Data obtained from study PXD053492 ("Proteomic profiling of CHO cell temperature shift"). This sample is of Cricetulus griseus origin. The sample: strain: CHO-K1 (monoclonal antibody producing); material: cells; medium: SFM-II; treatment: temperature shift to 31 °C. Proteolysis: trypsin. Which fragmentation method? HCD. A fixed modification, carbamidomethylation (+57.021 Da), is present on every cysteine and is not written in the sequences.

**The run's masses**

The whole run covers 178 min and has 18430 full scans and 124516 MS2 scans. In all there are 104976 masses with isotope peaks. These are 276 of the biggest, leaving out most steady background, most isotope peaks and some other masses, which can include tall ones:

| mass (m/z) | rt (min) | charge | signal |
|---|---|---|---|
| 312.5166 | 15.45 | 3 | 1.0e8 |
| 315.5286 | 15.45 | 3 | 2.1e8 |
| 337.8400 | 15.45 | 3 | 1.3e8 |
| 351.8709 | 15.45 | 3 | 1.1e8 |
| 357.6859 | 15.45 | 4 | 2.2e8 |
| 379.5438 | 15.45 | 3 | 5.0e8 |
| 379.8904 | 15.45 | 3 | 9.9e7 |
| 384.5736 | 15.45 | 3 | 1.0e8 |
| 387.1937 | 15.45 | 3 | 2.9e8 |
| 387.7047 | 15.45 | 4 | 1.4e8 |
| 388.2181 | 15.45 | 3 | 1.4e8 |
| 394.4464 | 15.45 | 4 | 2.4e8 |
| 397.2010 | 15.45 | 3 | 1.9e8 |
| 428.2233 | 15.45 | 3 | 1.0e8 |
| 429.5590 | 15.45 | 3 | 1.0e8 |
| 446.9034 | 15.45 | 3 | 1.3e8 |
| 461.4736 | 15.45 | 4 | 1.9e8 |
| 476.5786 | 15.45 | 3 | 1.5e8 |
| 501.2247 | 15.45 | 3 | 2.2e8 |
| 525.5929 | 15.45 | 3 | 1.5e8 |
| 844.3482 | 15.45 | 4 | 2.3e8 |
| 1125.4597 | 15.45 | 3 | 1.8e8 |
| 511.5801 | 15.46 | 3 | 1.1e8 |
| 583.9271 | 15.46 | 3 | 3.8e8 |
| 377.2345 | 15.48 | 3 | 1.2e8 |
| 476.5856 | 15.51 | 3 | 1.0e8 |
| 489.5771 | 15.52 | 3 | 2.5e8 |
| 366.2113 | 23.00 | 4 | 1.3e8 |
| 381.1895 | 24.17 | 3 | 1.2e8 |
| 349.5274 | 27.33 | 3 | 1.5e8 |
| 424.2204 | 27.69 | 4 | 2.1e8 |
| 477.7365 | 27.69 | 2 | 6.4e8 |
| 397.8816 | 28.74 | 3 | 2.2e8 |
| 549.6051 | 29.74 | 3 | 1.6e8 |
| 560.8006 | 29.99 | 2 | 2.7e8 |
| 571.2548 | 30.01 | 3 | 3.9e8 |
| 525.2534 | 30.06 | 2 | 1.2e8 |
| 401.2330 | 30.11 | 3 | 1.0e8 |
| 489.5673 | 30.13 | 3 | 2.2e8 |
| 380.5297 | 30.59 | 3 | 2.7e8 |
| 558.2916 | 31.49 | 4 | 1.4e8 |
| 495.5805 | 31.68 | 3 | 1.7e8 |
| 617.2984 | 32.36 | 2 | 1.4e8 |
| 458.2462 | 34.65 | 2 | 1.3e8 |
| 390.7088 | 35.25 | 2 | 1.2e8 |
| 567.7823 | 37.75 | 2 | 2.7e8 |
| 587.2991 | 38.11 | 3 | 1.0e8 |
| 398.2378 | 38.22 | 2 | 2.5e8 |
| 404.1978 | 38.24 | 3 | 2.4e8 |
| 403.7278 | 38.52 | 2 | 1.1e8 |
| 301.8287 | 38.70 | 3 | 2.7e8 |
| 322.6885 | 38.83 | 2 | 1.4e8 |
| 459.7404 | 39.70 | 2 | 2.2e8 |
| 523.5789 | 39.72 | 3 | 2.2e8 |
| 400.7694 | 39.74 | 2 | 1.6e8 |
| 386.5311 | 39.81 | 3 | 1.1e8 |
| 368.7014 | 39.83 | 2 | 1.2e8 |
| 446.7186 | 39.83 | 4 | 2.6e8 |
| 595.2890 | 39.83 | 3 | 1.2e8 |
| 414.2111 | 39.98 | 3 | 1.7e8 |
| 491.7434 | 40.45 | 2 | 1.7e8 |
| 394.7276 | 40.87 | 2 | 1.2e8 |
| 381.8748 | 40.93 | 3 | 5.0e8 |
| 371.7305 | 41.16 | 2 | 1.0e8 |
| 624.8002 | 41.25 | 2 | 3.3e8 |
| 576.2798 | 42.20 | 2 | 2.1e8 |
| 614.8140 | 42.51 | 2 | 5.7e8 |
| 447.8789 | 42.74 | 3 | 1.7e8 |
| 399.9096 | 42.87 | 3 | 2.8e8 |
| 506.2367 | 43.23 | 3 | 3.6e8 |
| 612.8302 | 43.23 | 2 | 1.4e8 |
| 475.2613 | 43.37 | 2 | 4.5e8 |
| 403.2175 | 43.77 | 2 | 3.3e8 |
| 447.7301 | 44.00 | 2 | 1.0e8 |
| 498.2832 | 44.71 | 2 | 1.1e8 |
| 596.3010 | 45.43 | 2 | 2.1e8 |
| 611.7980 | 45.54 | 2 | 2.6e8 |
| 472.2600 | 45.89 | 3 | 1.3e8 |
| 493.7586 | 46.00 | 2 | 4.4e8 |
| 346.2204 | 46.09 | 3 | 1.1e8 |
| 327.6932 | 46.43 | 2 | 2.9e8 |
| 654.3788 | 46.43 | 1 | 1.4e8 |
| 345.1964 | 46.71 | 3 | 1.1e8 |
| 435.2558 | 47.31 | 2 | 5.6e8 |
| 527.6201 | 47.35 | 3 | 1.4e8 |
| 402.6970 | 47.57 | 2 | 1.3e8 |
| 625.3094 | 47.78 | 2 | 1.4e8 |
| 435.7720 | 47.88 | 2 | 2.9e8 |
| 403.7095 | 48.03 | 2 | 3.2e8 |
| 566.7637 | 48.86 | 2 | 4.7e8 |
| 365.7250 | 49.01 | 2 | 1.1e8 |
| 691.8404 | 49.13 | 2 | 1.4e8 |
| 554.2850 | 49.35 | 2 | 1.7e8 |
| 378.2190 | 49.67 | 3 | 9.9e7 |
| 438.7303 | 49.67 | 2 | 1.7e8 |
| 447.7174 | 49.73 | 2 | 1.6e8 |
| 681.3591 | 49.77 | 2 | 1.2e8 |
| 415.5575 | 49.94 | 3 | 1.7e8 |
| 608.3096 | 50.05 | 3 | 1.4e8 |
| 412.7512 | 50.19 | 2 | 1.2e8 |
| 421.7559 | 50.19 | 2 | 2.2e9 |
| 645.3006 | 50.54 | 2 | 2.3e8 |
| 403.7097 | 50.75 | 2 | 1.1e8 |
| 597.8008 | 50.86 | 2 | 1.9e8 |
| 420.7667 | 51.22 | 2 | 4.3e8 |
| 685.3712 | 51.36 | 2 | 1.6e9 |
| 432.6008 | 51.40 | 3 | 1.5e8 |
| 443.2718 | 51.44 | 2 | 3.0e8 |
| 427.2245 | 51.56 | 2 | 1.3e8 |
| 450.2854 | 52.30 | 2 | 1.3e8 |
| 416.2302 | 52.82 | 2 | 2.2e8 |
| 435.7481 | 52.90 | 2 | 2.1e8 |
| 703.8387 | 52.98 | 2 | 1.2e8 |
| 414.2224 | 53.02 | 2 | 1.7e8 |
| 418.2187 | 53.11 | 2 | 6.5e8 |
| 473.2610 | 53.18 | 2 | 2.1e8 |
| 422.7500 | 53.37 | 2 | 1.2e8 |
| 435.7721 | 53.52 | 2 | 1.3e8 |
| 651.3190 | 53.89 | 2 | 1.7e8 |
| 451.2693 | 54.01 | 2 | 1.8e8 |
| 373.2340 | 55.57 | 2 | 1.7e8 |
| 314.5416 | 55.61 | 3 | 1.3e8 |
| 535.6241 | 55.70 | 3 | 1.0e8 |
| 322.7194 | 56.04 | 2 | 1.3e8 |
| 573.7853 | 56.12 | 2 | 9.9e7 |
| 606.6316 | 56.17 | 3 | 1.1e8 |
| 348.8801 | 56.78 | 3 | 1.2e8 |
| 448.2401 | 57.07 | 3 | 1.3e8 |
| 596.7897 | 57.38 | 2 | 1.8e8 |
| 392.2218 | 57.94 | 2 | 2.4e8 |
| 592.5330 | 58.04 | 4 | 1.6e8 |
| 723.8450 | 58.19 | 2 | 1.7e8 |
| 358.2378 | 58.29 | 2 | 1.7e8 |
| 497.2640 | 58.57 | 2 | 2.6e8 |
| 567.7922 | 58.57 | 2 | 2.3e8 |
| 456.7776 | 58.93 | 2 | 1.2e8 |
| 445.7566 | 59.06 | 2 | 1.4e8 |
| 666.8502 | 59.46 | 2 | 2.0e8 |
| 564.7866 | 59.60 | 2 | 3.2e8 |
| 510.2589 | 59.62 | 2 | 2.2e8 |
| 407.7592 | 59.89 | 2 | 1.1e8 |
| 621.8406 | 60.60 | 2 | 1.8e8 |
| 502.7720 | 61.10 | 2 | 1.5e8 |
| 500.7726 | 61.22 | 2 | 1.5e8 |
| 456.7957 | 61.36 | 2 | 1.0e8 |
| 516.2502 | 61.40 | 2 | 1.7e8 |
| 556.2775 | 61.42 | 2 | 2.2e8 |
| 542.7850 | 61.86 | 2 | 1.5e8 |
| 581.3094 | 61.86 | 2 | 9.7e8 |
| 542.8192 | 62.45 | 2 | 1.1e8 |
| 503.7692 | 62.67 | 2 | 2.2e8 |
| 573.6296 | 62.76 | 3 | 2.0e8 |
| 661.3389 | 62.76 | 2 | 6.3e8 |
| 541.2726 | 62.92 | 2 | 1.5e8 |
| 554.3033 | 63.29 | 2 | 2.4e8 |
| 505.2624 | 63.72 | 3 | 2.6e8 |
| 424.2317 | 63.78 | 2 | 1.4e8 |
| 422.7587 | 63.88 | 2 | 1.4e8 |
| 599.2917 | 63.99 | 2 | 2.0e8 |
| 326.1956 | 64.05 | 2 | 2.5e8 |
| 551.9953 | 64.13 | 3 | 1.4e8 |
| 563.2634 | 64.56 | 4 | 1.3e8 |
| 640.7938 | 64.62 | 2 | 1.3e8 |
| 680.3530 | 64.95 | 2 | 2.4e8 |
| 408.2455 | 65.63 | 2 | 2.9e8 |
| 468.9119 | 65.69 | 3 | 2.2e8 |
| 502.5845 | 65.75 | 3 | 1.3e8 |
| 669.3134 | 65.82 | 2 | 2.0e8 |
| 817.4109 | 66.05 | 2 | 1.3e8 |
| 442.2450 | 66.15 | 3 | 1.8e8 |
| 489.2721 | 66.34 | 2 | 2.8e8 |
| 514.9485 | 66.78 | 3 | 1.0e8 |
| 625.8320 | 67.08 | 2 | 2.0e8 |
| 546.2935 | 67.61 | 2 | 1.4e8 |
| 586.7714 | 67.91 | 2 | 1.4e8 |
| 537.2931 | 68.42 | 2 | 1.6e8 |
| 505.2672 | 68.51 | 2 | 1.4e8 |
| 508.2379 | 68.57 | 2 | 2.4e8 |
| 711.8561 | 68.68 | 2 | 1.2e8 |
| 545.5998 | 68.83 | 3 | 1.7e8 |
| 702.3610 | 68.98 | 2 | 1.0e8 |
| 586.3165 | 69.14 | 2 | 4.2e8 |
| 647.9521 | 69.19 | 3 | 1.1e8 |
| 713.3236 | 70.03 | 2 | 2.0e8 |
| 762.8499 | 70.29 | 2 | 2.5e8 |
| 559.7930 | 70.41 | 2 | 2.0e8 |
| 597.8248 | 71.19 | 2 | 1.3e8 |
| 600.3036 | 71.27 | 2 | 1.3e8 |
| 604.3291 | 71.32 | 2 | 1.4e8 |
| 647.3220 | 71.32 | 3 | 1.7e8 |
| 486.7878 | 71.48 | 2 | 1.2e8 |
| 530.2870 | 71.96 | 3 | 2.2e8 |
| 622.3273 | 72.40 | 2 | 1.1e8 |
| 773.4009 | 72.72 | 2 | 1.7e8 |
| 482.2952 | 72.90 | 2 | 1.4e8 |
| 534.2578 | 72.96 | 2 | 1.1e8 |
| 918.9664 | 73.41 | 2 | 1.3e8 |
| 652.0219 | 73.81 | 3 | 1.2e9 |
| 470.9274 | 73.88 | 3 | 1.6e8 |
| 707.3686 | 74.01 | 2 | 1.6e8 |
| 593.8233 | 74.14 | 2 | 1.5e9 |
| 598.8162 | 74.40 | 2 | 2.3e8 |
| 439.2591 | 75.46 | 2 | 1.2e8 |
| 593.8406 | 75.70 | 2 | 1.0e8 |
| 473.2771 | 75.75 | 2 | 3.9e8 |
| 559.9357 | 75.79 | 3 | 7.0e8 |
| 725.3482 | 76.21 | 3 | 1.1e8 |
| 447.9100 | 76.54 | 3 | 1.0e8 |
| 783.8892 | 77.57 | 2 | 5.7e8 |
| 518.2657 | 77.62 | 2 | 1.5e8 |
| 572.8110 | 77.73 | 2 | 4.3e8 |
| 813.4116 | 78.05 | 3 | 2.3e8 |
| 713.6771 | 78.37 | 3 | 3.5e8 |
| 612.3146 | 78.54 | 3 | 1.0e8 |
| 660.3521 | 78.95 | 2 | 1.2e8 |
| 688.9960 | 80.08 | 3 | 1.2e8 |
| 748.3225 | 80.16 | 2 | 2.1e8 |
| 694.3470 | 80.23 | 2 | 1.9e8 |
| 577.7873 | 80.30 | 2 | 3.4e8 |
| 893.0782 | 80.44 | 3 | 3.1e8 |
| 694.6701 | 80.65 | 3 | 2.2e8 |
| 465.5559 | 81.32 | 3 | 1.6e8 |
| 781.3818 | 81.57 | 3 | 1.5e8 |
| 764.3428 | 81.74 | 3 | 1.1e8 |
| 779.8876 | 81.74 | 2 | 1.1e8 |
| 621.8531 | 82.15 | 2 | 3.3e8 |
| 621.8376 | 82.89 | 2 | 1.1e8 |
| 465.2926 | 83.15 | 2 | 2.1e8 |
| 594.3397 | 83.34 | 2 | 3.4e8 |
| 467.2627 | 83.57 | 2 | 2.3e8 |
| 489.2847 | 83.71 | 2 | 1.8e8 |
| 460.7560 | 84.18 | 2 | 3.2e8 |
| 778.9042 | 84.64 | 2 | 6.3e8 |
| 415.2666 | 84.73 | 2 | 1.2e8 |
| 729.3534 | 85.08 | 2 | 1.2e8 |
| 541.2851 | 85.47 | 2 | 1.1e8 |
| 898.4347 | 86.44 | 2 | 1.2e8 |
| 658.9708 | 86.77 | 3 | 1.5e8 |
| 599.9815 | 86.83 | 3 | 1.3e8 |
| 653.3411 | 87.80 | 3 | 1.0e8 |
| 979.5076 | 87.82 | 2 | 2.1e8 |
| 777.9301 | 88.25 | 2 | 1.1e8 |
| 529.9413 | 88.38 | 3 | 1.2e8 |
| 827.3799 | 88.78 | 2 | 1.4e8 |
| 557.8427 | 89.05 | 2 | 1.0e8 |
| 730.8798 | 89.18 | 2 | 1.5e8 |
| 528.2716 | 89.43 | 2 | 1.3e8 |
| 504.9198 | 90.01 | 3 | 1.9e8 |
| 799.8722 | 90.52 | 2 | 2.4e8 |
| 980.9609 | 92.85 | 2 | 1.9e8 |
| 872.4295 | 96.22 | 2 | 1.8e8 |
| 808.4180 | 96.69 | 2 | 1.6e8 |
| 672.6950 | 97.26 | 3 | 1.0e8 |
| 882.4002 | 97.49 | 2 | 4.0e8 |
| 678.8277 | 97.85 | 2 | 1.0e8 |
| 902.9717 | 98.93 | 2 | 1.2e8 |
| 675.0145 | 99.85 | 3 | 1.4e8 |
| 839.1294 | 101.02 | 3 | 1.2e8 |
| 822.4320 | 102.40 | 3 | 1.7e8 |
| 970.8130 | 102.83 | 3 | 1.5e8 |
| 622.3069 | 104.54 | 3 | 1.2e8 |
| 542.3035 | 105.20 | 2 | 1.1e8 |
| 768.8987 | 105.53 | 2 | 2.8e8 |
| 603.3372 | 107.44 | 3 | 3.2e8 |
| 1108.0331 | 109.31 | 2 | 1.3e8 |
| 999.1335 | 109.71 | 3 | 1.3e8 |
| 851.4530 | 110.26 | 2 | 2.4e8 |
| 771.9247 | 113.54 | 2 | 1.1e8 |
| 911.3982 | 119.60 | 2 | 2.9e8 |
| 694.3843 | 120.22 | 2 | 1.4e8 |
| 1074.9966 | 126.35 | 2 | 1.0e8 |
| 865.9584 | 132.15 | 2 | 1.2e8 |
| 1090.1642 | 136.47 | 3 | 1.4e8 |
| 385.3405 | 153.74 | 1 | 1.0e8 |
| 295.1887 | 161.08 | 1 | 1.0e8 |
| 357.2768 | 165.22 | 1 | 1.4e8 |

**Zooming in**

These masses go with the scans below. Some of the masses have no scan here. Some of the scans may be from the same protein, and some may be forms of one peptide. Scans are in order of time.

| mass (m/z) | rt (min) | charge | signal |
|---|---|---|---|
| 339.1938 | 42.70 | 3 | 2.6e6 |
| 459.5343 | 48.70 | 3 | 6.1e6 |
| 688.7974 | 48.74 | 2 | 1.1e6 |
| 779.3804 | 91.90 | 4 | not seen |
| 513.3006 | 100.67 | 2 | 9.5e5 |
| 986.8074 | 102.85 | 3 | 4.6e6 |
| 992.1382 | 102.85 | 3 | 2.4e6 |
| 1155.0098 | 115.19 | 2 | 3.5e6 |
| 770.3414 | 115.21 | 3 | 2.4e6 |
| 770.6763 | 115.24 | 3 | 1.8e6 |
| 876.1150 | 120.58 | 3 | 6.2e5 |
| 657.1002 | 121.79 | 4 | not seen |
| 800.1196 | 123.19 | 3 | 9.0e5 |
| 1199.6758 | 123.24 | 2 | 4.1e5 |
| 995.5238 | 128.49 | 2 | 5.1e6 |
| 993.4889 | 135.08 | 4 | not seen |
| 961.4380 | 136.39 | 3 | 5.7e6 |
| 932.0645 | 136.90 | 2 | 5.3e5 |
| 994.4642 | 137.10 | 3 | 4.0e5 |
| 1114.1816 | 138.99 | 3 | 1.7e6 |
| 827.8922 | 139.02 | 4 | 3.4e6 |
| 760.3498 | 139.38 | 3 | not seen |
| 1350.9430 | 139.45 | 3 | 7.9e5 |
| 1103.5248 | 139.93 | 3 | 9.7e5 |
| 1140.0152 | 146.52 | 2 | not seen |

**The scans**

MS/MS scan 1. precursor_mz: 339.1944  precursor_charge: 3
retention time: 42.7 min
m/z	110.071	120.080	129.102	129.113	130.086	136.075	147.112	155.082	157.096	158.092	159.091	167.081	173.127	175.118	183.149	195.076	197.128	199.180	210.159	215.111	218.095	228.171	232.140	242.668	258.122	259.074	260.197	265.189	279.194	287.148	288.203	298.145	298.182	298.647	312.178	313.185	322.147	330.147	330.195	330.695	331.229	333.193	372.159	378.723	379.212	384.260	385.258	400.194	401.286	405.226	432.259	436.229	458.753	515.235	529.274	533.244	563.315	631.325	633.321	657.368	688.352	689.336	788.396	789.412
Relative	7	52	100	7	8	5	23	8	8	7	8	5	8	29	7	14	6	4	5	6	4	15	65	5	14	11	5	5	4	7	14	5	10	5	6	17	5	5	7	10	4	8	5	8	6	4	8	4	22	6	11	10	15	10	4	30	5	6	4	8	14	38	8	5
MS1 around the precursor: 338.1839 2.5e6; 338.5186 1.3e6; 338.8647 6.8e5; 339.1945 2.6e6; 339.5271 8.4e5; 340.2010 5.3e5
Candidate sequences:
#1 VKVGVN[Ammonia-loss]GFGR (confidence 0.75)
What each peak is:
120.080: immonium F
129.113: immonium R
158.092: y1-NH3
175.118: y1
210.159: b2-H2O
215.111: y2-NH3
228.171: b2
232.140: y2
333.193: precursor-H2O^3
379.212: y3
384.260: b4
436.229: y4
458.753: y9^2
533.244: y5
563.315: b6-NH3
689.336: y7
788.396: y8

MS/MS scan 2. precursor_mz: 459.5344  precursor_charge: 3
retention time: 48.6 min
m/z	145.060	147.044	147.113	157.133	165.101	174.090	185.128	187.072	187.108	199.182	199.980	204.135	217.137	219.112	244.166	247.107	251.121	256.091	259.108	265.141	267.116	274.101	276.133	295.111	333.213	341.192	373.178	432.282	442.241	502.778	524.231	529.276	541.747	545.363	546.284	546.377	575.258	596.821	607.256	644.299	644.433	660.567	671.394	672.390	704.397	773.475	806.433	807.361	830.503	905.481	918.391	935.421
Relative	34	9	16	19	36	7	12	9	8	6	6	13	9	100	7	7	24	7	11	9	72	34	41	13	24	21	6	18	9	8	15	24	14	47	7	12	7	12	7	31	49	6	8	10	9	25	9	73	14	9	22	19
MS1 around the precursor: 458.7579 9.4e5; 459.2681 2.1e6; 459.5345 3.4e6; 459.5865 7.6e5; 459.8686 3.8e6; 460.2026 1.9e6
Candidate sequences:
#1 YMFQYDSTHGK (confidence 0.99)
What each peak is:
147.113: y1
187.108: y2-NH3
204.135: y2
265.141: y5^2
267.116: a2
295.111: b2
341.192: y3
442.241: y4
529.276: y5
541.747: y9^2
644.299: y6
807.361: y7
918.391: y8-NH3
935.421: y8

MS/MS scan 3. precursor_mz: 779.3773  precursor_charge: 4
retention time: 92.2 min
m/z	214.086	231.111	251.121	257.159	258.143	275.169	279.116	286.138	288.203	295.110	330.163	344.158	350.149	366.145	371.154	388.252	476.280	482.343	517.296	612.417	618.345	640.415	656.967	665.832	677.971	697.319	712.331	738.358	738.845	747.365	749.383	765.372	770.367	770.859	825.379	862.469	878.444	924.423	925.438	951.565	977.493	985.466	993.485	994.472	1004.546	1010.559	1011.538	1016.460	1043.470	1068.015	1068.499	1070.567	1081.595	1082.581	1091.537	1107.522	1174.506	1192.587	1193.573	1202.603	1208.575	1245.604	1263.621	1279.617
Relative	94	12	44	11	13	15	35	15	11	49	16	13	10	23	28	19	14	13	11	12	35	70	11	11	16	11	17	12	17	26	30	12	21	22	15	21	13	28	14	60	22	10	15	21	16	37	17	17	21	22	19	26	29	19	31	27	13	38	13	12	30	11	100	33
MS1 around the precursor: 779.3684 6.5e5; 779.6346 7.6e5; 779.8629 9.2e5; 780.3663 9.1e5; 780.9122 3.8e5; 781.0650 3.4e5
Candidate sequences:
#1 RVIISAPSADAPMFVMGM[Oxidation]NQDKYDNSLK (confidence 0.25)
#2 RVIISAPSADAPMFVM[Oxidation]GMNQDKYDNSLK (confidence 0.20)
#3 RVIISAPSADAPM[Oxidation]FVMGMNQDKYDNSLK (confidence 0.15)
What each peak is for the first candidate:
482.343: b4
612.417: a6
640.415: b6
994.472: b19-NH3^2
1010.559: b10
1081.595: b11
Probably mixed in: FM[Oxidation]ATNDLMTELQK (2+), giving y2 275.169, b2 295.110, y4 517.296, y5 618.345, y6 749.383, y7 862.469, y8 977.493, y9 1091.537, y10 1192.587, y11 1263.621

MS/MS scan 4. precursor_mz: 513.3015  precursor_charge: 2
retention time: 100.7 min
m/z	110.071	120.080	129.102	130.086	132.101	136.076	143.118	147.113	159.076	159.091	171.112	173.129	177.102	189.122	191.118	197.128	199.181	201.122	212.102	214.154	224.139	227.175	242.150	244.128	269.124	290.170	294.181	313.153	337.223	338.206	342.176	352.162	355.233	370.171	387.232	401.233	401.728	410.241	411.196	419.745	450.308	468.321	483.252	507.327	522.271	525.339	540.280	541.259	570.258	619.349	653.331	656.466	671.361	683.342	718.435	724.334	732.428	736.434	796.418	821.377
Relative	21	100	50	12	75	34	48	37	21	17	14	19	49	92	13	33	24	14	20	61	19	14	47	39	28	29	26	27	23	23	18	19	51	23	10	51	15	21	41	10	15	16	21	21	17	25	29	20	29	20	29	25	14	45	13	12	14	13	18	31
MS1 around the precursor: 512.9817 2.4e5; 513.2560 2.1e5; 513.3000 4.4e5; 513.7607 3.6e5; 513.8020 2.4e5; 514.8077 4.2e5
Candidate sequences:
#1 QILLGPNTGL (confidence 0.99)
What each peak is:
132.101: y1
171.112: y2-H2O
189.122: y2
214.154: a2
224.139: b2-H2O
242.150: b2
269.124: internal GPN
290.170: y3
313.153: internal PNT
337.223: b3-H2O
338.206: b3-NH3
355.233: b3
370.171: internal GPNT
450.308: b4-H2O
468.321: b4
483.252: y5-H2O
507.327: b5-H2O
525.339: b5
540.280: y6-H2O
541.259: y6-NH3
736.434: b7

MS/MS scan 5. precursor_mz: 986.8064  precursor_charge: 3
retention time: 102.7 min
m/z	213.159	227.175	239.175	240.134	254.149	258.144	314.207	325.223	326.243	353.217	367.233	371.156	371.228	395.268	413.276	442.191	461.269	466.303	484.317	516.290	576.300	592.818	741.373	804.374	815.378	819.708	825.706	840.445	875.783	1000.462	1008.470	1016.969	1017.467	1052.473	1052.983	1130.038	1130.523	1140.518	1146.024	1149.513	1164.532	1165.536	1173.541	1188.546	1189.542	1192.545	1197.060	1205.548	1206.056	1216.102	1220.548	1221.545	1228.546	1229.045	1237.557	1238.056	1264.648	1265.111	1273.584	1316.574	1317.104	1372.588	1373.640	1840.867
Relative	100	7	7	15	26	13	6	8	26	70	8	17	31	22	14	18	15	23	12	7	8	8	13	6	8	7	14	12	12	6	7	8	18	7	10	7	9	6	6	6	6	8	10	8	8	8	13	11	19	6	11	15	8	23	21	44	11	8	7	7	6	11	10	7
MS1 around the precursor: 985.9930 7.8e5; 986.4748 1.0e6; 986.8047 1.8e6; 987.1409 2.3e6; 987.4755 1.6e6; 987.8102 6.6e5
Candidate sequences:
#1 VIISAPSADAPMFVM[Oxidation]GMNQDKYDNSLK (confidence 0.35)
#2 VIISAPSADAPMFVMGM[Oxidation]NQDKYDNSLK (confidence 0.35)
#3 VIISAPSADAPM[Oxidation]FVMGMNQDKYDNSLK (confidence 0.20)
What each peak is for the first candidate:
213.159: b2
314.207: internal IIS
326.243: b3
371.156: internal PSAD
395.268: b4-H2O
413.276: b4
461.269: y4
466.303: b5-H2O
484.317: b5
576.300: y5
1008.470: y17-H2O^2
1017.467: y17^2
1052.983: y18^2
1146.024: y20^2
1189.542: y21^2
1206.056: y22-CH4SO^2
1229.045: y22-H2O^2
1238.056: y22^2
1273.584: y23^2
1317.104: y24^2
1373.640: y25^2

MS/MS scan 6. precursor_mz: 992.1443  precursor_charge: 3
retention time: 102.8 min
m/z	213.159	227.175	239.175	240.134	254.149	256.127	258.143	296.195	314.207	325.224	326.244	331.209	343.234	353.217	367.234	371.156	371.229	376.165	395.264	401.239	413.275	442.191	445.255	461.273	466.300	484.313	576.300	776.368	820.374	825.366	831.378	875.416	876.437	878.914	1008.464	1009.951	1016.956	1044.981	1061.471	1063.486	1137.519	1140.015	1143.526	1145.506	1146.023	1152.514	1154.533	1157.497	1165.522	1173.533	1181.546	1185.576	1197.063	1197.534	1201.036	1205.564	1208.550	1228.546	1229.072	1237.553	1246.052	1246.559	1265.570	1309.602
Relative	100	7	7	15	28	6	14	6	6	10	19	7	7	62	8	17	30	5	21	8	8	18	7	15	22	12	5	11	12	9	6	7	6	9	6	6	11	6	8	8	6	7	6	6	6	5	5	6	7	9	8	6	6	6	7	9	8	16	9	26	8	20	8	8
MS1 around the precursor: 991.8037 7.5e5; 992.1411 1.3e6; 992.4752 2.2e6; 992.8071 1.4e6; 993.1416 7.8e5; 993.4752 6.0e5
Candidate sequences:
#1 VIISAPSADAPMFVM[Oxidation]GM[Oxidation]NQDKYDNSLK (confidence 0.45)
#2 VIISAPSADAPM[Oxidation]FVM[Oxidation]GMNQDKYDNSLK (confidence 0.25)
#3 VIISAPSADAPM[Oxidation]FVMGM[Oxidation]NQDKYDNSLK (confidence 0.25)
What each peak is for the first candidate:
213.159: b2
256.127: internal SAP
296.195: internal IIS-H2O
314.207: internal IIS
326.244: b3
371.156: internal PSAD
395.264: b4-H2O
413.275: b4
442.191: internal PSADA
461.273: y4
466.300: b5-H2O
484.313: b5
576.300: y5
1016.956: y17-NH3^2
1145.506: y20-NH3^2
1165.522: y21-CH4SO^2
1197.534: y21^2
1246.052: y22^2
1246.559: y22^2 iso1

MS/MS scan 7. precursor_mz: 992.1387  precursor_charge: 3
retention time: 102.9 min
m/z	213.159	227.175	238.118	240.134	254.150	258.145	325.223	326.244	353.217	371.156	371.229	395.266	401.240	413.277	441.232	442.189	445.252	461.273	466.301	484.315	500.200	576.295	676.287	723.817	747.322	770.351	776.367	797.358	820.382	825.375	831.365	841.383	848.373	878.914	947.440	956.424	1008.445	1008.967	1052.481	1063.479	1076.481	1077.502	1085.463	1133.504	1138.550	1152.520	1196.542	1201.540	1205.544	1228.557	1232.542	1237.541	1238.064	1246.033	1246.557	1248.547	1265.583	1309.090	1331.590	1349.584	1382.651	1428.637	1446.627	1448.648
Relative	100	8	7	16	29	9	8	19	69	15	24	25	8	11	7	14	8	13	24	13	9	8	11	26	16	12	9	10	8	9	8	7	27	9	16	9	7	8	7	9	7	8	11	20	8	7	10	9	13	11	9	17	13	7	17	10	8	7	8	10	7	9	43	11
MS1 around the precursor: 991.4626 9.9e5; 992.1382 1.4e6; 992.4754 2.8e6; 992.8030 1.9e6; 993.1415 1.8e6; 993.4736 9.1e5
Candidate sequences:
#1 VIISAPSADAPMFVM[Oxidation]GM[Oxidation]NQDKYDNSLK (confidence 0.55)
#2 VIISAPSADAPM[Oxidation]FVMGM[Oxidation]NQDKYDNSLK (confidence 0.35)
What each peak is for the first candidate:
213.159: b2
326.244: b3
371.156: internal PSAD
395.266: b4-H2O
413.277: b4
442.189: internal PSADA
461.273: y4
466.301: b5-H2O
484.315: b5
576.295: y5
1052.481: y18-NH3^2
1237.541: y22-NH3^2
1246.033: y22^2
1248.547: b23-H2O^2
1349.584: b25-NH3^2
1428.637: y12

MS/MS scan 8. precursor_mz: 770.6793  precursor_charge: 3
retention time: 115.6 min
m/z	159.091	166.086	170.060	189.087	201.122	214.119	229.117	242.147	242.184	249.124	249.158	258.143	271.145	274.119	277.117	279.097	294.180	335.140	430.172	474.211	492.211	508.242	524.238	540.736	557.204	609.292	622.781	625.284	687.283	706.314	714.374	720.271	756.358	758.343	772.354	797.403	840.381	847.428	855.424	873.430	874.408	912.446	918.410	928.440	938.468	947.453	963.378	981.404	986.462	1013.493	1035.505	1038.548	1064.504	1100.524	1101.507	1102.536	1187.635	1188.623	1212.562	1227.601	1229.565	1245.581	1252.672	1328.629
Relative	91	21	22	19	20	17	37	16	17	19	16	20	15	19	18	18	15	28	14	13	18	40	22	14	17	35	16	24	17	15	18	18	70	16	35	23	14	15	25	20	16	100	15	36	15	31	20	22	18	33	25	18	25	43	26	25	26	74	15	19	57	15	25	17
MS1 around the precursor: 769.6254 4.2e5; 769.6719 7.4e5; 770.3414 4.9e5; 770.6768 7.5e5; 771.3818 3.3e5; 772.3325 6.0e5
Candidate sequences:
#1 WGDAGTEYVVESTGVFTTMEK as its M+3 isotope (confidence 0.90)
What each peak is:
159.091: immonium W
258.143: y2-H2O
430.172: b4
508.242: y4
609.292: y5
756.358: y6
855.424: y7
912.446: y8
1013.493: y9
1100.524: y10
1229.565: y11
1328.629: y12

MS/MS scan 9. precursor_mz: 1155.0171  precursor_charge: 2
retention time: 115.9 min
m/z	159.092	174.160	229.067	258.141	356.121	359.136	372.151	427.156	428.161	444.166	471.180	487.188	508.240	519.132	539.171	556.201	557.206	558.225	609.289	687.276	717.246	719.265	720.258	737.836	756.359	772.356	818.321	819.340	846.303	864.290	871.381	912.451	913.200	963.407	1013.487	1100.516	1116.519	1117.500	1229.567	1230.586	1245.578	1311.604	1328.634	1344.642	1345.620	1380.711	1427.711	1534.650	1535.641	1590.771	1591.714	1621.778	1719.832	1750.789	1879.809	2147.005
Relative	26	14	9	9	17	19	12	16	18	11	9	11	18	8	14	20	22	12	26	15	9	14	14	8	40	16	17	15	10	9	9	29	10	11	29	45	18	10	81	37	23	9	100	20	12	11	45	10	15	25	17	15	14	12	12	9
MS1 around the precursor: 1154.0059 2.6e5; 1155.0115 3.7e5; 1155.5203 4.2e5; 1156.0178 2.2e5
Candidate sequences:
#1 WGDAGTEYVVESTGVFTTMEK as its M+2 isotope (confidence 0.90)
What each peak is:
159.092: immonium W
258.141: y2-H2O
359.136: b3
487.188: b5
508.240: y4
609.289: y5
756.359: y6
912.451: y8
1013.487: y9
1100.516: y10
1229.567: y11
1311.604: y12-NH3
1328.634: y12
1427.711: y13
1590.771: y14
1719.832: y15

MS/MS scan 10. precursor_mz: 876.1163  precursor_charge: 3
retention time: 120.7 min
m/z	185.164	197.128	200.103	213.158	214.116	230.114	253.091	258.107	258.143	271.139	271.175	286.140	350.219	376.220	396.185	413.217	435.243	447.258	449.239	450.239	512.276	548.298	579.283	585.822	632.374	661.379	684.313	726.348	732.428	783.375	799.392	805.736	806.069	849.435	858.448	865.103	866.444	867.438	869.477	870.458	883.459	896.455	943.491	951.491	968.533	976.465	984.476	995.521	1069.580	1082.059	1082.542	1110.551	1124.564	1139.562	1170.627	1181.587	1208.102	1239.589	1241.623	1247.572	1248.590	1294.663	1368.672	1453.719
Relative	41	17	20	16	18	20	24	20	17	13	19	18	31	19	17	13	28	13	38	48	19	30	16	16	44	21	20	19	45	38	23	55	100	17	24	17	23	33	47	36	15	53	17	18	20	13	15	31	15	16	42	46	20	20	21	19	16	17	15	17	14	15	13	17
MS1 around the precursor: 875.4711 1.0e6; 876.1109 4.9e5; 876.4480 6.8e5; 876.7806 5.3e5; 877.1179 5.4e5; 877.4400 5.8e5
Candidate sequences:
#1 IIHDN[Deamidated]FGIVEGLM[Oxidation]TTVHAITATQK (confidence 0.90)
What each peak is:
258.143: y2-NH3
376.220: y3
435.243: y8^2
447.258: y4
548.298: y5
585.822: y11^2
661.379: y6
732.428: y7
849.435: y16-H2O^2
858.448: y16^2
869.477: y8
870.458: precursor-NH3^3
943.491: y18^2
968.533: y9
1069.580: y10
1082.059: b20-NH3^2
1139.562: b10
1170.627: y11
1248.590: y23-NH3^2

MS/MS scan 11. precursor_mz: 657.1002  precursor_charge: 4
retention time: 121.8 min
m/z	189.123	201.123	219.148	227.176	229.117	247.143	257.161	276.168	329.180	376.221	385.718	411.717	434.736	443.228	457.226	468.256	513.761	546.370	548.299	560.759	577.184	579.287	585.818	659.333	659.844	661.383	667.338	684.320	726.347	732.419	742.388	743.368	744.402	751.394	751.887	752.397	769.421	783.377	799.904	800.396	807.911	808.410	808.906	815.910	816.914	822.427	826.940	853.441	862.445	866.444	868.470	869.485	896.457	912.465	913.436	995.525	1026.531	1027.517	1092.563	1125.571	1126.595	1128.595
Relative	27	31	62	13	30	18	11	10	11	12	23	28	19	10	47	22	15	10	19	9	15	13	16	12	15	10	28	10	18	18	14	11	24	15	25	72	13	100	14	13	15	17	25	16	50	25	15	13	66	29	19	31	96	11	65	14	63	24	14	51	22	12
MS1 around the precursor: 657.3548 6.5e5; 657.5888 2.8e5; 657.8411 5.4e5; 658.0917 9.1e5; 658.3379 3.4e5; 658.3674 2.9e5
Relative to scan 10, this peptide measures about 0.96 Da lighter. Shared peaks include that scan's y3, y5, y6, y7, y8 and y11^2.
Candidate sequences:
#1 IIHDNFGIVEGLM[Oxidation]TTVHAITATQK (confidence 0.50)
#2 IIHNNFGIVEGLM[Oxidation]TTVHAITATQK as its M+1 isotope (confidence 0.35)
What each peak is for the first candidate:
227.176: b2
257.161: y2-H2O
376.221: y3
548.299: y5
585.818: y11^2
659.333: y12^2
661.383: y6
732.419: y7
744.402: y14^2
799.904: y15-H2O^2
800.396: y22^3
808.906: y15^2
869.485: y8
1125.571: b21^2

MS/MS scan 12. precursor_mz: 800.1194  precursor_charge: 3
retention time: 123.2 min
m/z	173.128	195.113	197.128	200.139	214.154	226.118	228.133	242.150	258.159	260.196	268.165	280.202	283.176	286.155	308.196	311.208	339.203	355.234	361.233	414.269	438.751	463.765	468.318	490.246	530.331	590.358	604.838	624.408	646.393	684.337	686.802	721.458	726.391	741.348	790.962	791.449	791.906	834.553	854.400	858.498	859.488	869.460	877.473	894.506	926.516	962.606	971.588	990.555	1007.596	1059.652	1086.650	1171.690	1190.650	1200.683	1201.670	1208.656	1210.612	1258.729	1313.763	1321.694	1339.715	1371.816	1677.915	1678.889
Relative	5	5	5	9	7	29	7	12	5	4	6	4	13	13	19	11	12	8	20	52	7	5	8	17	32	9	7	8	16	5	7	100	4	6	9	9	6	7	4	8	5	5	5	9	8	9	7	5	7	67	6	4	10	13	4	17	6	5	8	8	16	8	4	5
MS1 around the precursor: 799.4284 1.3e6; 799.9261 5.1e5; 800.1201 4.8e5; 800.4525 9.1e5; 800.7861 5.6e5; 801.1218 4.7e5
Relative to scan 4, the neutral mass is about 1372.75 Da heavier. Recurring here: scan 4's b2, b3 and b4.
Candidate sequences:
#1 QILLGPNTGLSGGMPGALPPLPGKI (confidence 0.99)
What each peak is:
195.113: internal PP
214.154: a2
226.118: internal PGA
242.150: b2
260.196: y2
268.165: internal LGP
283.176: internal PGK
308.196: internal LPP
339.203: internal PGAL
355.234: b3
361.233: y7^2
414.269: y4
468.318: b4
530.331: y11^2
624.408: y6
721.458: y7
834.553: y8
877.473: b9-NH3
894.506: b9
962.606: y10
990.555: b10-NH3
1007.596: b10
1059.652: y11
1190.650: b13-H2O
1208.656: b13
1321.694: b14-H2O
1339.715: b14
1677.915: b18

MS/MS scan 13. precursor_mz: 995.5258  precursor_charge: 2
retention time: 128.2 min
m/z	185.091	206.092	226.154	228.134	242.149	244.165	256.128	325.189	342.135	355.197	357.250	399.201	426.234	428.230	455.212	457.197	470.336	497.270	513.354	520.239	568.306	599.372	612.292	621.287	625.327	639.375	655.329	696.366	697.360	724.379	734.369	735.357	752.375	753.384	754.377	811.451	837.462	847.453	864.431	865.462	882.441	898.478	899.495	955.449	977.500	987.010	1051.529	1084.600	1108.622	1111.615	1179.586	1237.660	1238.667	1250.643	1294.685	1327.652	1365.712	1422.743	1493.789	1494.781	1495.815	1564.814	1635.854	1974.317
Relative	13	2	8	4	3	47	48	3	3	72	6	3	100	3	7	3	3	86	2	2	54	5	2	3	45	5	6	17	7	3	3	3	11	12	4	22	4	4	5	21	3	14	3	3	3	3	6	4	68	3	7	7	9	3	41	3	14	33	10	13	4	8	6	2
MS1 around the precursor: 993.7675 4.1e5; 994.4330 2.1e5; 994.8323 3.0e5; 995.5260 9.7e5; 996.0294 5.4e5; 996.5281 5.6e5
Candidate sequences:
#1 [Acetyl]-AAAVAAAGAGEPLSPDELLPK (confidence 0.99)
What each peak is:
185.091: b2
226.154: y2-H2O
228.134: a3
242.149: internal AAV
244.165: y2
256.128: b3
355.197: b4
357.250: y3
426.234: b5
455.212: internal PDEL
470.336: y4
497.270: b6
568.306: b7
599.372: y5
625.327: b8
696.366: b9
753.384: b10
811.451: y7
864.431: b11-H2O
882.441: b11
898.478: y8
987.010: precursor-NH3^2
1108.622: y10
1179.586: b14
1237.660: y11
1238.667: y11 iso1
1294.685: y12
1365.712: y13
1422.743: y14
1493.789: y15
1494.781: y15 iso1
1564.814: y16
1635.854: y17

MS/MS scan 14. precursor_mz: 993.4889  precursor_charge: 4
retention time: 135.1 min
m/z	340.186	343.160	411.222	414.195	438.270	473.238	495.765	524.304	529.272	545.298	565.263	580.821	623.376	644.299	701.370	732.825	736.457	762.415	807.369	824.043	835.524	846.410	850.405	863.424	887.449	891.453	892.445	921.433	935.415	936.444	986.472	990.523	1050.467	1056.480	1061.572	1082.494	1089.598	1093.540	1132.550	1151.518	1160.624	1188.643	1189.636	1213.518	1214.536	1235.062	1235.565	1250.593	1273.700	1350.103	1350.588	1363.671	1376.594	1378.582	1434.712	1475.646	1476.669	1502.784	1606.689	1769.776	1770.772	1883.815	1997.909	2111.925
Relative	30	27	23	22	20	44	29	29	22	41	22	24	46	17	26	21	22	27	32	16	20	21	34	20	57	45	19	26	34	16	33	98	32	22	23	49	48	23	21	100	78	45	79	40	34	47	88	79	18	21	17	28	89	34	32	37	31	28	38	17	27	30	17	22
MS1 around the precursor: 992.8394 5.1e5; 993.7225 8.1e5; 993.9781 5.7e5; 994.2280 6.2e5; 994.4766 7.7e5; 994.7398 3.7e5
Candidate sequences: not identified

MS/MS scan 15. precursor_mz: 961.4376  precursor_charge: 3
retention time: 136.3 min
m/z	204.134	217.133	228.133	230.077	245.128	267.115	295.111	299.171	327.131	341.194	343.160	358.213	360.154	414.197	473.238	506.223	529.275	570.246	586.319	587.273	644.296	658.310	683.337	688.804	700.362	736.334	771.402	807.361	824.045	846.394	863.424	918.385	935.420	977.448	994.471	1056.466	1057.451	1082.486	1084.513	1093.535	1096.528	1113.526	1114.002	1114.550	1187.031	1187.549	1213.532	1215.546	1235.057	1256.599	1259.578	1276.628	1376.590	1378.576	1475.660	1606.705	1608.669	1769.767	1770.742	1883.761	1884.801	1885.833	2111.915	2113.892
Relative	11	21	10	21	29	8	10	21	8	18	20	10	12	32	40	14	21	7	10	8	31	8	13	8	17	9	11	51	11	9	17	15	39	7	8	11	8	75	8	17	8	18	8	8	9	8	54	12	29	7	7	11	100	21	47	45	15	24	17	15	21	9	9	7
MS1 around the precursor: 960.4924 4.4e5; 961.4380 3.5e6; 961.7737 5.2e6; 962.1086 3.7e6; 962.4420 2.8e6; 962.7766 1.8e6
Compared with scan 2, the neutral mass is about 1505.71 Da heavier. The peaks in common include scan 2's y2, y3, y5, y6, y7 and y8.
Candidate sequences:
#1 AINDPFIDLNYMVYMFQYDSTHGK (confidence 0.99)
What each peak is:
204.134: y2
217.133: internal PF-CO
228.133: internal IN
230.077: internal ND
245.128: internal PF
267.115: internal YM-CO
295.111: internal YM
299.171: b3
327.131: internal NDP
341.194: y3
343.160: internal IND
358.213: internal PFI
360.154: internal DPF
414.197: b4
473.238: internal DPFI
506.223: internal DLNY
529.275: y5
586.319: internal PFIDL
644.296: y6
658.310: b6
688.804: y11^2
700.362: internal PFIDLN
771.402: b7
807.361: y7
918.385: y8-NH3
935.420: y8
1056.466: y17^2
1082.486: y9
1096.528: b10-NH3
1213.532: y10
1235.057: y20^2
1259.578: b11-NH3
1276.628: b11
1376.590: y11
1475.660: y12
1606.705: y13
1769.767: y14
2111.915: y17

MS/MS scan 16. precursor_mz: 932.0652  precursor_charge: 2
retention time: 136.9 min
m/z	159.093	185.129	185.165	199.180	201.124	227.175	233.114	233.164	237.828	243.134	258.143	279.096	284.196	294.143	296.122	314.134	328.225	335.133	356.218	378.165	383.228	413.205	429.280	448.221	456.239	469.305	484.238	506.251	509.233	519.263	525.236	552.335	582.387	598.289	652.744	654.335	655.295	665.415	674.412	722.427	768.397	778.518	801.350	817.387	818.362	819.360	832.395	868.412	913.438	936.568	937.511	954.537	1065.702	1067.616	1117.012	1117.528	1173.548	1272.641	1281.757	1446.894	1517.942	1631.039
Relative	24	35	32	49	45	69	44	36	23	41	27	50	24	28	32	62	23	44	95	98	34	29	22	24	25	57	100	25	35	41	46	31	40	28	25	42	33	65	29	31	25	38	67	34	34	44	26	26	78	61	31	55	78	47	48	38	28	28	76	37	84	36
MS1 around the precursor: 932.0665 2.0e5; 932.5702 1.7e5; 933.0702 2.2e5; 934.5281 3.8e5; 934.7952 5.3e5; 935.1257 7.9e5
Candidate sequences:
#1 ILELLTLIRPNAVALVD (confidence 0.99)
What each peak is:
199.180: a2
227.175: b2
233.114: y2
284.196: internal VAL
328.225: a3
356.218: b3
469.305: b4
582.387: b5
665.415: b6-H2O
674.412: b12^2
778.518: b7-H2O
937.511: y9-NH3
954.537: y9
1065.702: b9
1067.616: y10
1281.757: y12
1446.894: b13
1517.942: b14
1631.039: b15

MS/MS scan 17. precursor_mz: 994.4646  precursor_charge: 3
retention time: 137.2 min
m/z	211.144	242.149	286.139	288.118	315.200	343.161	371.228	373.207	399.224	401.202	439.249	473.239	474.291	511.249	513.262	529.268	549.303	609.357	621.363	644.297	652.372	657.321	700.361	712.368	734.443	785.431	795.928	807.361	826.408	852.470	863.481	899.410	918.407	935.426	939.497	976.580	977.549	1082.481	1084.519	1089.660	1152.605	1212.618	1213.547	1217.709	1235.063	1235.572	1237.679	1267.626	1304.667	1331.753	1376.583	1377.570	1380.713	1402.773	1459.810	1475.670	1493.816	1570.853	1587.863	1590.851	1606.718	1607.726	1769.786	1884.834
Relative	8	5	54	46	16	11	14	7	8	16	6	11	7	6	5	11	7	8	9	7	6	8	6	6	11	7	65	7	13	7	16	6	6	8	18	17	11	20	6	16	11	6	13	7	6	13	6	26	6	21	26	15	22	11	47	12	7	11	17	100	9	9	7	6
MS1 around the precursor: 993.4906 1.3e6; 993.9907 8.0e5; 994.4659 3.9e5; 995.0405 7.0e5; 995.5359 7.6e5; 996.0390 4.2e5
Compared with scan 15, the neutral mass is about 99.08 Da heavier. Shared peaks include that scan's y8, y9, y10, y11, y12, y13, y14 and y20^2.
Candidate sequences:
#1 VAINDPFIDLNYMVYMFQYDSTHGK (confidence 0.90)
What each peak is:
513.262: b5
529.268: y5
644.297: y6
807.361: y7
852.470: b8-H2O
918.407: y8-NH3
935.426: y8
1082.481: y9
1212.618: b11
1213.547: y10
1235.063: y20^2
1235.572: y20^2 iso1
1376.583: y11
1475.670: y12
1606.718: y13
1607.726: y13 iso1
1769.786: y14

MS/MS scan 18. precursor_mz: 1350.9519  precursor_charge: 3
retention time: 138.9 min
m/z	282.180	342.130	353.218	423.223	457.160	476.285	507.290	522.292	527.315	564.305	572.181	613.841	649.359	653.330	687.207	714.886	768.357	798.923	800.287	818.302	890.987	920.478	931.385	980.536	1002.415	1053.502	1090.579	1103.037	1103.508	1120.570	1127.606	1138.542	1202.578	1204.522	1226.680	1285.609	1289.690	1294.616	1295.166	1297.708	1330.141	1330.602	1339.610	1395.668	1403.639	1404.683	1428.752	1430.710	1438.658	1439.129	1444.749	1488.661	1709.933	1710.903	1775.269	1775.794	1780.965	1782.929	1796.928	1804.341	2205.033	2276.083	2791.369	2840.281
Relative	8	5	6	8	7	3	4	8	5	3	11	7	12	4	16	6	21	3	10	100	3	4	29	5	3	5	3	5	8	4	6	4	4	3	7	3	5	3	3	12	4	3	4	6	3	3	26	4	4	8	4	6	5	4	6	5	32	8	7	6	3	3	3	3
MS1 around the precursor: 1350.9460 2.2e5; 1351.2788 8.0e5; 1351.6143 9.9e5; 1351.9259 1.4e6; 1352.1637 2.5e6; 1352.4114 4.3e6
Candidate sequences:
#1 GILGYTEDQVVSCNFNSDSHSSTFDAGAGIALNDNFVK as its M+1 isotope (confidence 0.55)
What each peak is:
507.290: y4
920.478: y8
1090.579: y10
1289.690: y13

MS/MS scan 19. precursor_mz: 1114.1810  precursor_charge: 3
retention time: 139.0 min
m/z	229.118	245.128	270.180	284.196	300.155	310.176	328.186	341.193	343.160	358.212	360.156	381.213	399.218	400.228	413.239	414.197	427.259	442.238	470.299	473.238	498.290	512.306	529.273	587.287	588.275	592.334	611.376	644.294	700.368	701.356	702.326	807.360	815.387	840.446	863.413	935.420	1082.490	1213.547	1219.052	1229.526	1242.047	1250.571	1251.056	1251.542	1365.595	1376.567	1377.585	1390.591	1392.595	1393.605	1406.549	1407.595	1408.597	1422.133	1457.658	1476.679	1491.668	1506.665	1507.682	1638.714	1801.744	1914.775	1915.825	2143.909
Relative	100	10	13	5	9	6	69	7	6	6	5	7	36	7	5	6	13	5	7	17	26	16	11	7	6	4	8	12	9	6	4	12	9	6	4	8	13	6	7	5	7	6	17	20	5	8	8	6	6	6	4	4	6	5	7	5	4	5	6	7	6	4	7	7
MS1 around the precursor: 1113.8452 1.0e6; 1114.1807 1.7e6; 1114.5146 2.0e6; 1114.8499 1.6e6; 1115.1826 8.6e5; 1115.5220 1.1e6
Relative to scan 17, the neutral mass is about 359.15 Da heavier. Shared peaks include that scan's y5, y6, y7, y8 and y9.
Candidate sequences:
#1 VEVVAINDPFIDLNYMVYM[Dioxidation]FQYDSTHGK (confidence 0.60)
#2 VEVVAINDPFIDLNYM[Dioxidation]VYMFQYDSTHGK (confidence 0.25)
What each peak is for the first candidate:
229.118: b2
245.128: internal PF
270.180: internal VVA
284.196: internal VAI
310.176: b3-H2O
328.186: b3
341.193: y3
343.160: internal IND
358.212: internal PFI
360.156: internal DPF
414.197: internal AIND
427.259: b4
442.238: y4
470.299: a5
473.238: internal DPFI
498.290: b5
529.273: y5
611.376: b6
644.294: y6
700.368: internal PFIDLN
807.360: y7
840.446: b8
935.420: y8
1082.490: y9
1242.047: y20-H2O^2
1251.056: y20^2
1365.595: y22^2
1408.597: y11
1422.133: y23^2
1457.658: y24^2
1801.744: y14
2143.909: y17

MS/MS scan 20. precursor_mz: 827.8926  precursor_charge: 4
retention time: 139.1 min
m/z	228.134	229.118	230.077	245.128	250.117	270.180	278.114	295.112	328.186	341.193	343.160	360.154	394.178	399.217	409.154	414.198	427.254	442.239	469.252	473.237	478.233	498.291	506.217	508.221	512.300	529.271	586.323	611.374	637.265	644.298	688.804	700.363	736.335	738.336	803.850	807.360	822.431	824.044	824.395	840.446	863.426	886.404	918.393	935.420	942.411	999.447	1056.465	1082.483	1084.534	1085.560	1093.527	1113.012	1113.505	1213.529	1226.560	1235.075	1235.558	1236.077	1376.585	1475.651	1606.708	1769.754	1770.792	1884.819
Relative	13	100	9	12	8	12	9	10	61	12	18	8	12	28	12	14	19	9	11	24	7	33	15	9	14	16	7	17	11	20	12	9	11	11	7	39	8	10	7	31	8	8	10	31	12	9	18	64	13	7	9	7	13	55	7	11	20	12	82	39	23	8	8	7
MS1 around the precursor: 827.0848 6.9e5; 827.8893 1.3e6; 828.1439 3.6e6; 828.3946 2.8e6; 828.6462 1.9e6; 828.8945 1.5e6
Candidate sequences: unknown

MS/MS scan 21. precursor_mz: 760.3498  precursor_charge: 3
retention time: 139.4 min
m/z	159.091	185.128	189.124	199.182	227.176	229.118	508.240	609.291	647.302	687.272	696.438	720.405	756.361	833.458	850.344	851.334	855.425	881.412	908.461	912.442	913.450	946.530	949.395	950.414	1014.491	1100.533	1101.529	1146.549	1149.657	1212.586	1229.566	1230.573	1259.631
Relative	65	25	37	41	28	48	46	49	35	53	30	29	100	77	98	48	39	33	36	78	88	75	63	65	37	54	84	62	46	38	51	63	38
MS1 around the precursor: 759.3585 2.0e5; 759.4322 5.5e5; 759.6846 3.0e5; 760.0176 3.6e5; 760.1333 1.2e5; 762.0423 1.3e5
Candidate sequences:
#1 QSDAGTEYVVESTGVFTTMEK (confidence 0.90)
What each peak is:
508.240: y4
609.291: y5
756.361: y6
855.425: y7
912.442: y8
913.450: y8 iso1
1100.533: y10
1229.566: y11
1230.573: y11 iso1

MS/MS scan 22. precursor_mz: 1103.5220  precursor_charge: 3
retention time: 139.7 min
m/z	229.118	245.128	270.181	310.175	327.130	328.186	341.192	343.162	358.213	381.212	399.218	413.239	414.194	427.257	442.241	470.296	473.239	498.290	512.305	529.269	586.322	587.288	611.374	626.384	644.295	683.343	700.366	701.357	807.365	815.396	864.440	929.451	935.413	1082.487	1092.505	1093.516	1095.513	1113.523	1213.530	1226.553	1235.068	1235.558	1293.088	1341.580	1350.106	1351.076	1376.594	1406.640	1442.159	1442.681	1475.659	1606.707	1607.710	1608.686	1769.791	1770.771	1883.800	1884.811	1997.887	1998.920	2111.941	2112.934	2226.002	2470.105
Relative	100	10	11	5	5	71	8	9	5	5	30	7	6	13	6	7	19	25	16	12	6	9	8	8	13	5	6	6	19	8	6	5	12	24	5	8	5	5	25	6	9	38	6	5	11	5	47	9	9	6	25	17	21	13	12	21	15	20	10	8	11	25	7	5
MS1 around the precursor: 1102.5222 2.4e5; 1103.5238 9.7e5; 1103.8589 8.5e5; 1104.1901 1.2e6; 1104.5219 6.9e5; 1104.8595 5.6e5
Candidate sequences: no confident match

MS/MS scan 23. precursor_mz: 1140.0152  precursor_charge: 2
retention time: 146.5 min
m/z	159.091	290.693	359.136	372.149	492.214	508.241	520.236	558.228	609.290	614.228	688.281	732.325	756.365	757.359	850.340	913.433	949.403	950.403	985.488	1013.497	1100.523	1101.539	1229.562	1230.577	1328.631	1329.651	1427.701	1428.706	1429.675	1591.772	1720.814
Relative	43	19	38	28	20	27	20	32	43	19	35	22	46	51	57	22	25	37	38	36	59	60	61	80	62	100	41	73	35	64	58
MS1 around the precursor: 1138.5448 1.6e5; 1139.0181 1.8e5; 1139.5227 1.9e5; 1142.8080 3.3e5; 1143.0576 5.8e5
Same neutral mass as scan 21, in a different charge state, but 7 min later. The peaks in common include scan 21's y4, y5, y6, y10 and y11.
Candidate sequences:
#1 QSDAGTEYVVESTGVFTTMEK (confidence 0.90)
What each peak is:
508.241: y4
609.290: y5
756.365: y6
1013.497: y9
1100.523: y10
1229.562: y11
1328.631: y12
1427.701: y13

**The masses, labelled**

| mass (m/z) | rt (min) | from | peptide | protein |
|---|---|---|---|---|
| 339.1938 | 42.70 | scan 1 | VKVGVN[Ammonia-loss]GFGR (uncertain) | GAPDH, if the peptide is right |
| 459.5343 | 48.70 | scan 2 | YMFQYDSTHGK | GAPDH |
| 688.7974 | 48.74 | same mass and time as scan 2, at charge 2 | YMFQYDSTHGK | GAPDH |
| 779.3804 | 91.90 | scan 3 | RVIISAPSADAPMFVMGM[Oxidation]NQDKYDNSLK (only a guess) | a variant or close relative of GAPDH, if the peptide is right |
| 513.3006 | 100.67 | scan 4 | QILLGPNTGL | Tomm22 |
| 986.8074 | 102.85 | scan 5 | VIISAPSADAPMFVM[Oxidation]GMNQDKYDNSLK (site uncertain) | a variant or close relative of GAPDH |
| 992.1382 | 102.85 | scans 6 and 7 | VIISAPSADAPMFVM[Oxidation]GM[Oxidation]NQDKYDNSLK (site uncertain) | a variant or close relative of GAPDH |
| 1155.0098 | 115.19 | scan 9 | WGDAGTEYVVESTGVFTTMEK as its M+2 isotope | a variant or close relative of GAPDH |
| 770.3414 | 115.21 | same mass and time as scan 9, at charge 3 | WGDAGTEYVVESTGVFTTMEK as its M+2 isotope | a variant or close relative of GAPDH |
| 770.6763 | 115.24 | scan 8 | WGDAGTEYVVESTGVFTTMEK as its M+3 isotope | a variant or close relative of GAPDH |
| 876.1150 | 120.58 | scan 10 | IIHDN[Deamidated]FGIVEGLM[Oxidation]TTVHAITATQK | a variant or close relative of GAPDH |
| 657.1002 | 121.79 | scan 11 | IIHDNFGIVEGLM[Oxidation]TTVHAITATQK (uncertain) | a variant or close relative of GAPDH, if the peptide is right |
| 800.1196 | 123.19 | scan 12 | QILLGPNTGLSGGMPGALPPLPGKI | Tomm22 |
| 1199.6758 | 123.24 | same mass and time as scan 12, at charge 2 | QILLGPNTGLSGGMPGALPPLPGKI | Tomm22 |
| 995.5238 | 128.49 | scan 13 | [Acetyl]-AAAVAAAGAGEPLSPDELLPK | Tomm22 |
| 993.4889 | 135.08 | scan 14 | not assigned | - |
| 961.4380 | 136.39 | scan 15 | AINDPFIDLNYMVYMFQYDSTHGK | GAPDH |
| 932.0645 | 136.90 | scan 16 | ILELLTLIRPNAVALVD | Acox1 |
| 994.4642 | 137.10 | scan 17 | VAINDPFIDLNYMVYMFQYDSTHGK | GAPDH |
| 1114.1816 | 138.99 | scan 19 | VEVVAINDPFIDLNYMVYM[Dioxidation]FQYDSTHGK (site uncertain) | GAPDH |
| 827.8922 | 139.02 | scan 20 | not assigned | - |
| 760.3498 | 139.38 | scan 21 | QSDAGTEYVVESTGVFTTMEK | a variant or close relative of GAPDH |
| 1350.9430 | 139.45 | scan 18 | GILGYTEDQVVSCNFNSDSHSSTFDAGAGIALNDNFVK as its M+1 isotope (uncertain) | a variant or close relative of GAPDH, if the peptide is right |
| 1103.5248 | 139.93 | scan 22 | not assigned | - |
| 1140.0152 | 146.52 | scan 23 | QSDAGTEYVVESTGVFTTMEK | a variant or close relative of GAPDH |

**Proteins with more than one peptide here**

- Scans 2, 5, 6, 7, 8, 9, 10, 15, 17, 19, 21 and 23: 8 peptides of Glyceraldehyde-3-phosphate dehydrogenase (GAPDH, P17244) or of its close relatives. Scans 1, 3, 11 and 18 may belong here too.
- Scans 4, 12 and 13: 3 peptides of Mitochondrial import receptor subunit TOM22 homolog (Tomm22, A0A3L7I2K8). These scans cover residues 2-22 and 118-142 of its 142 residues.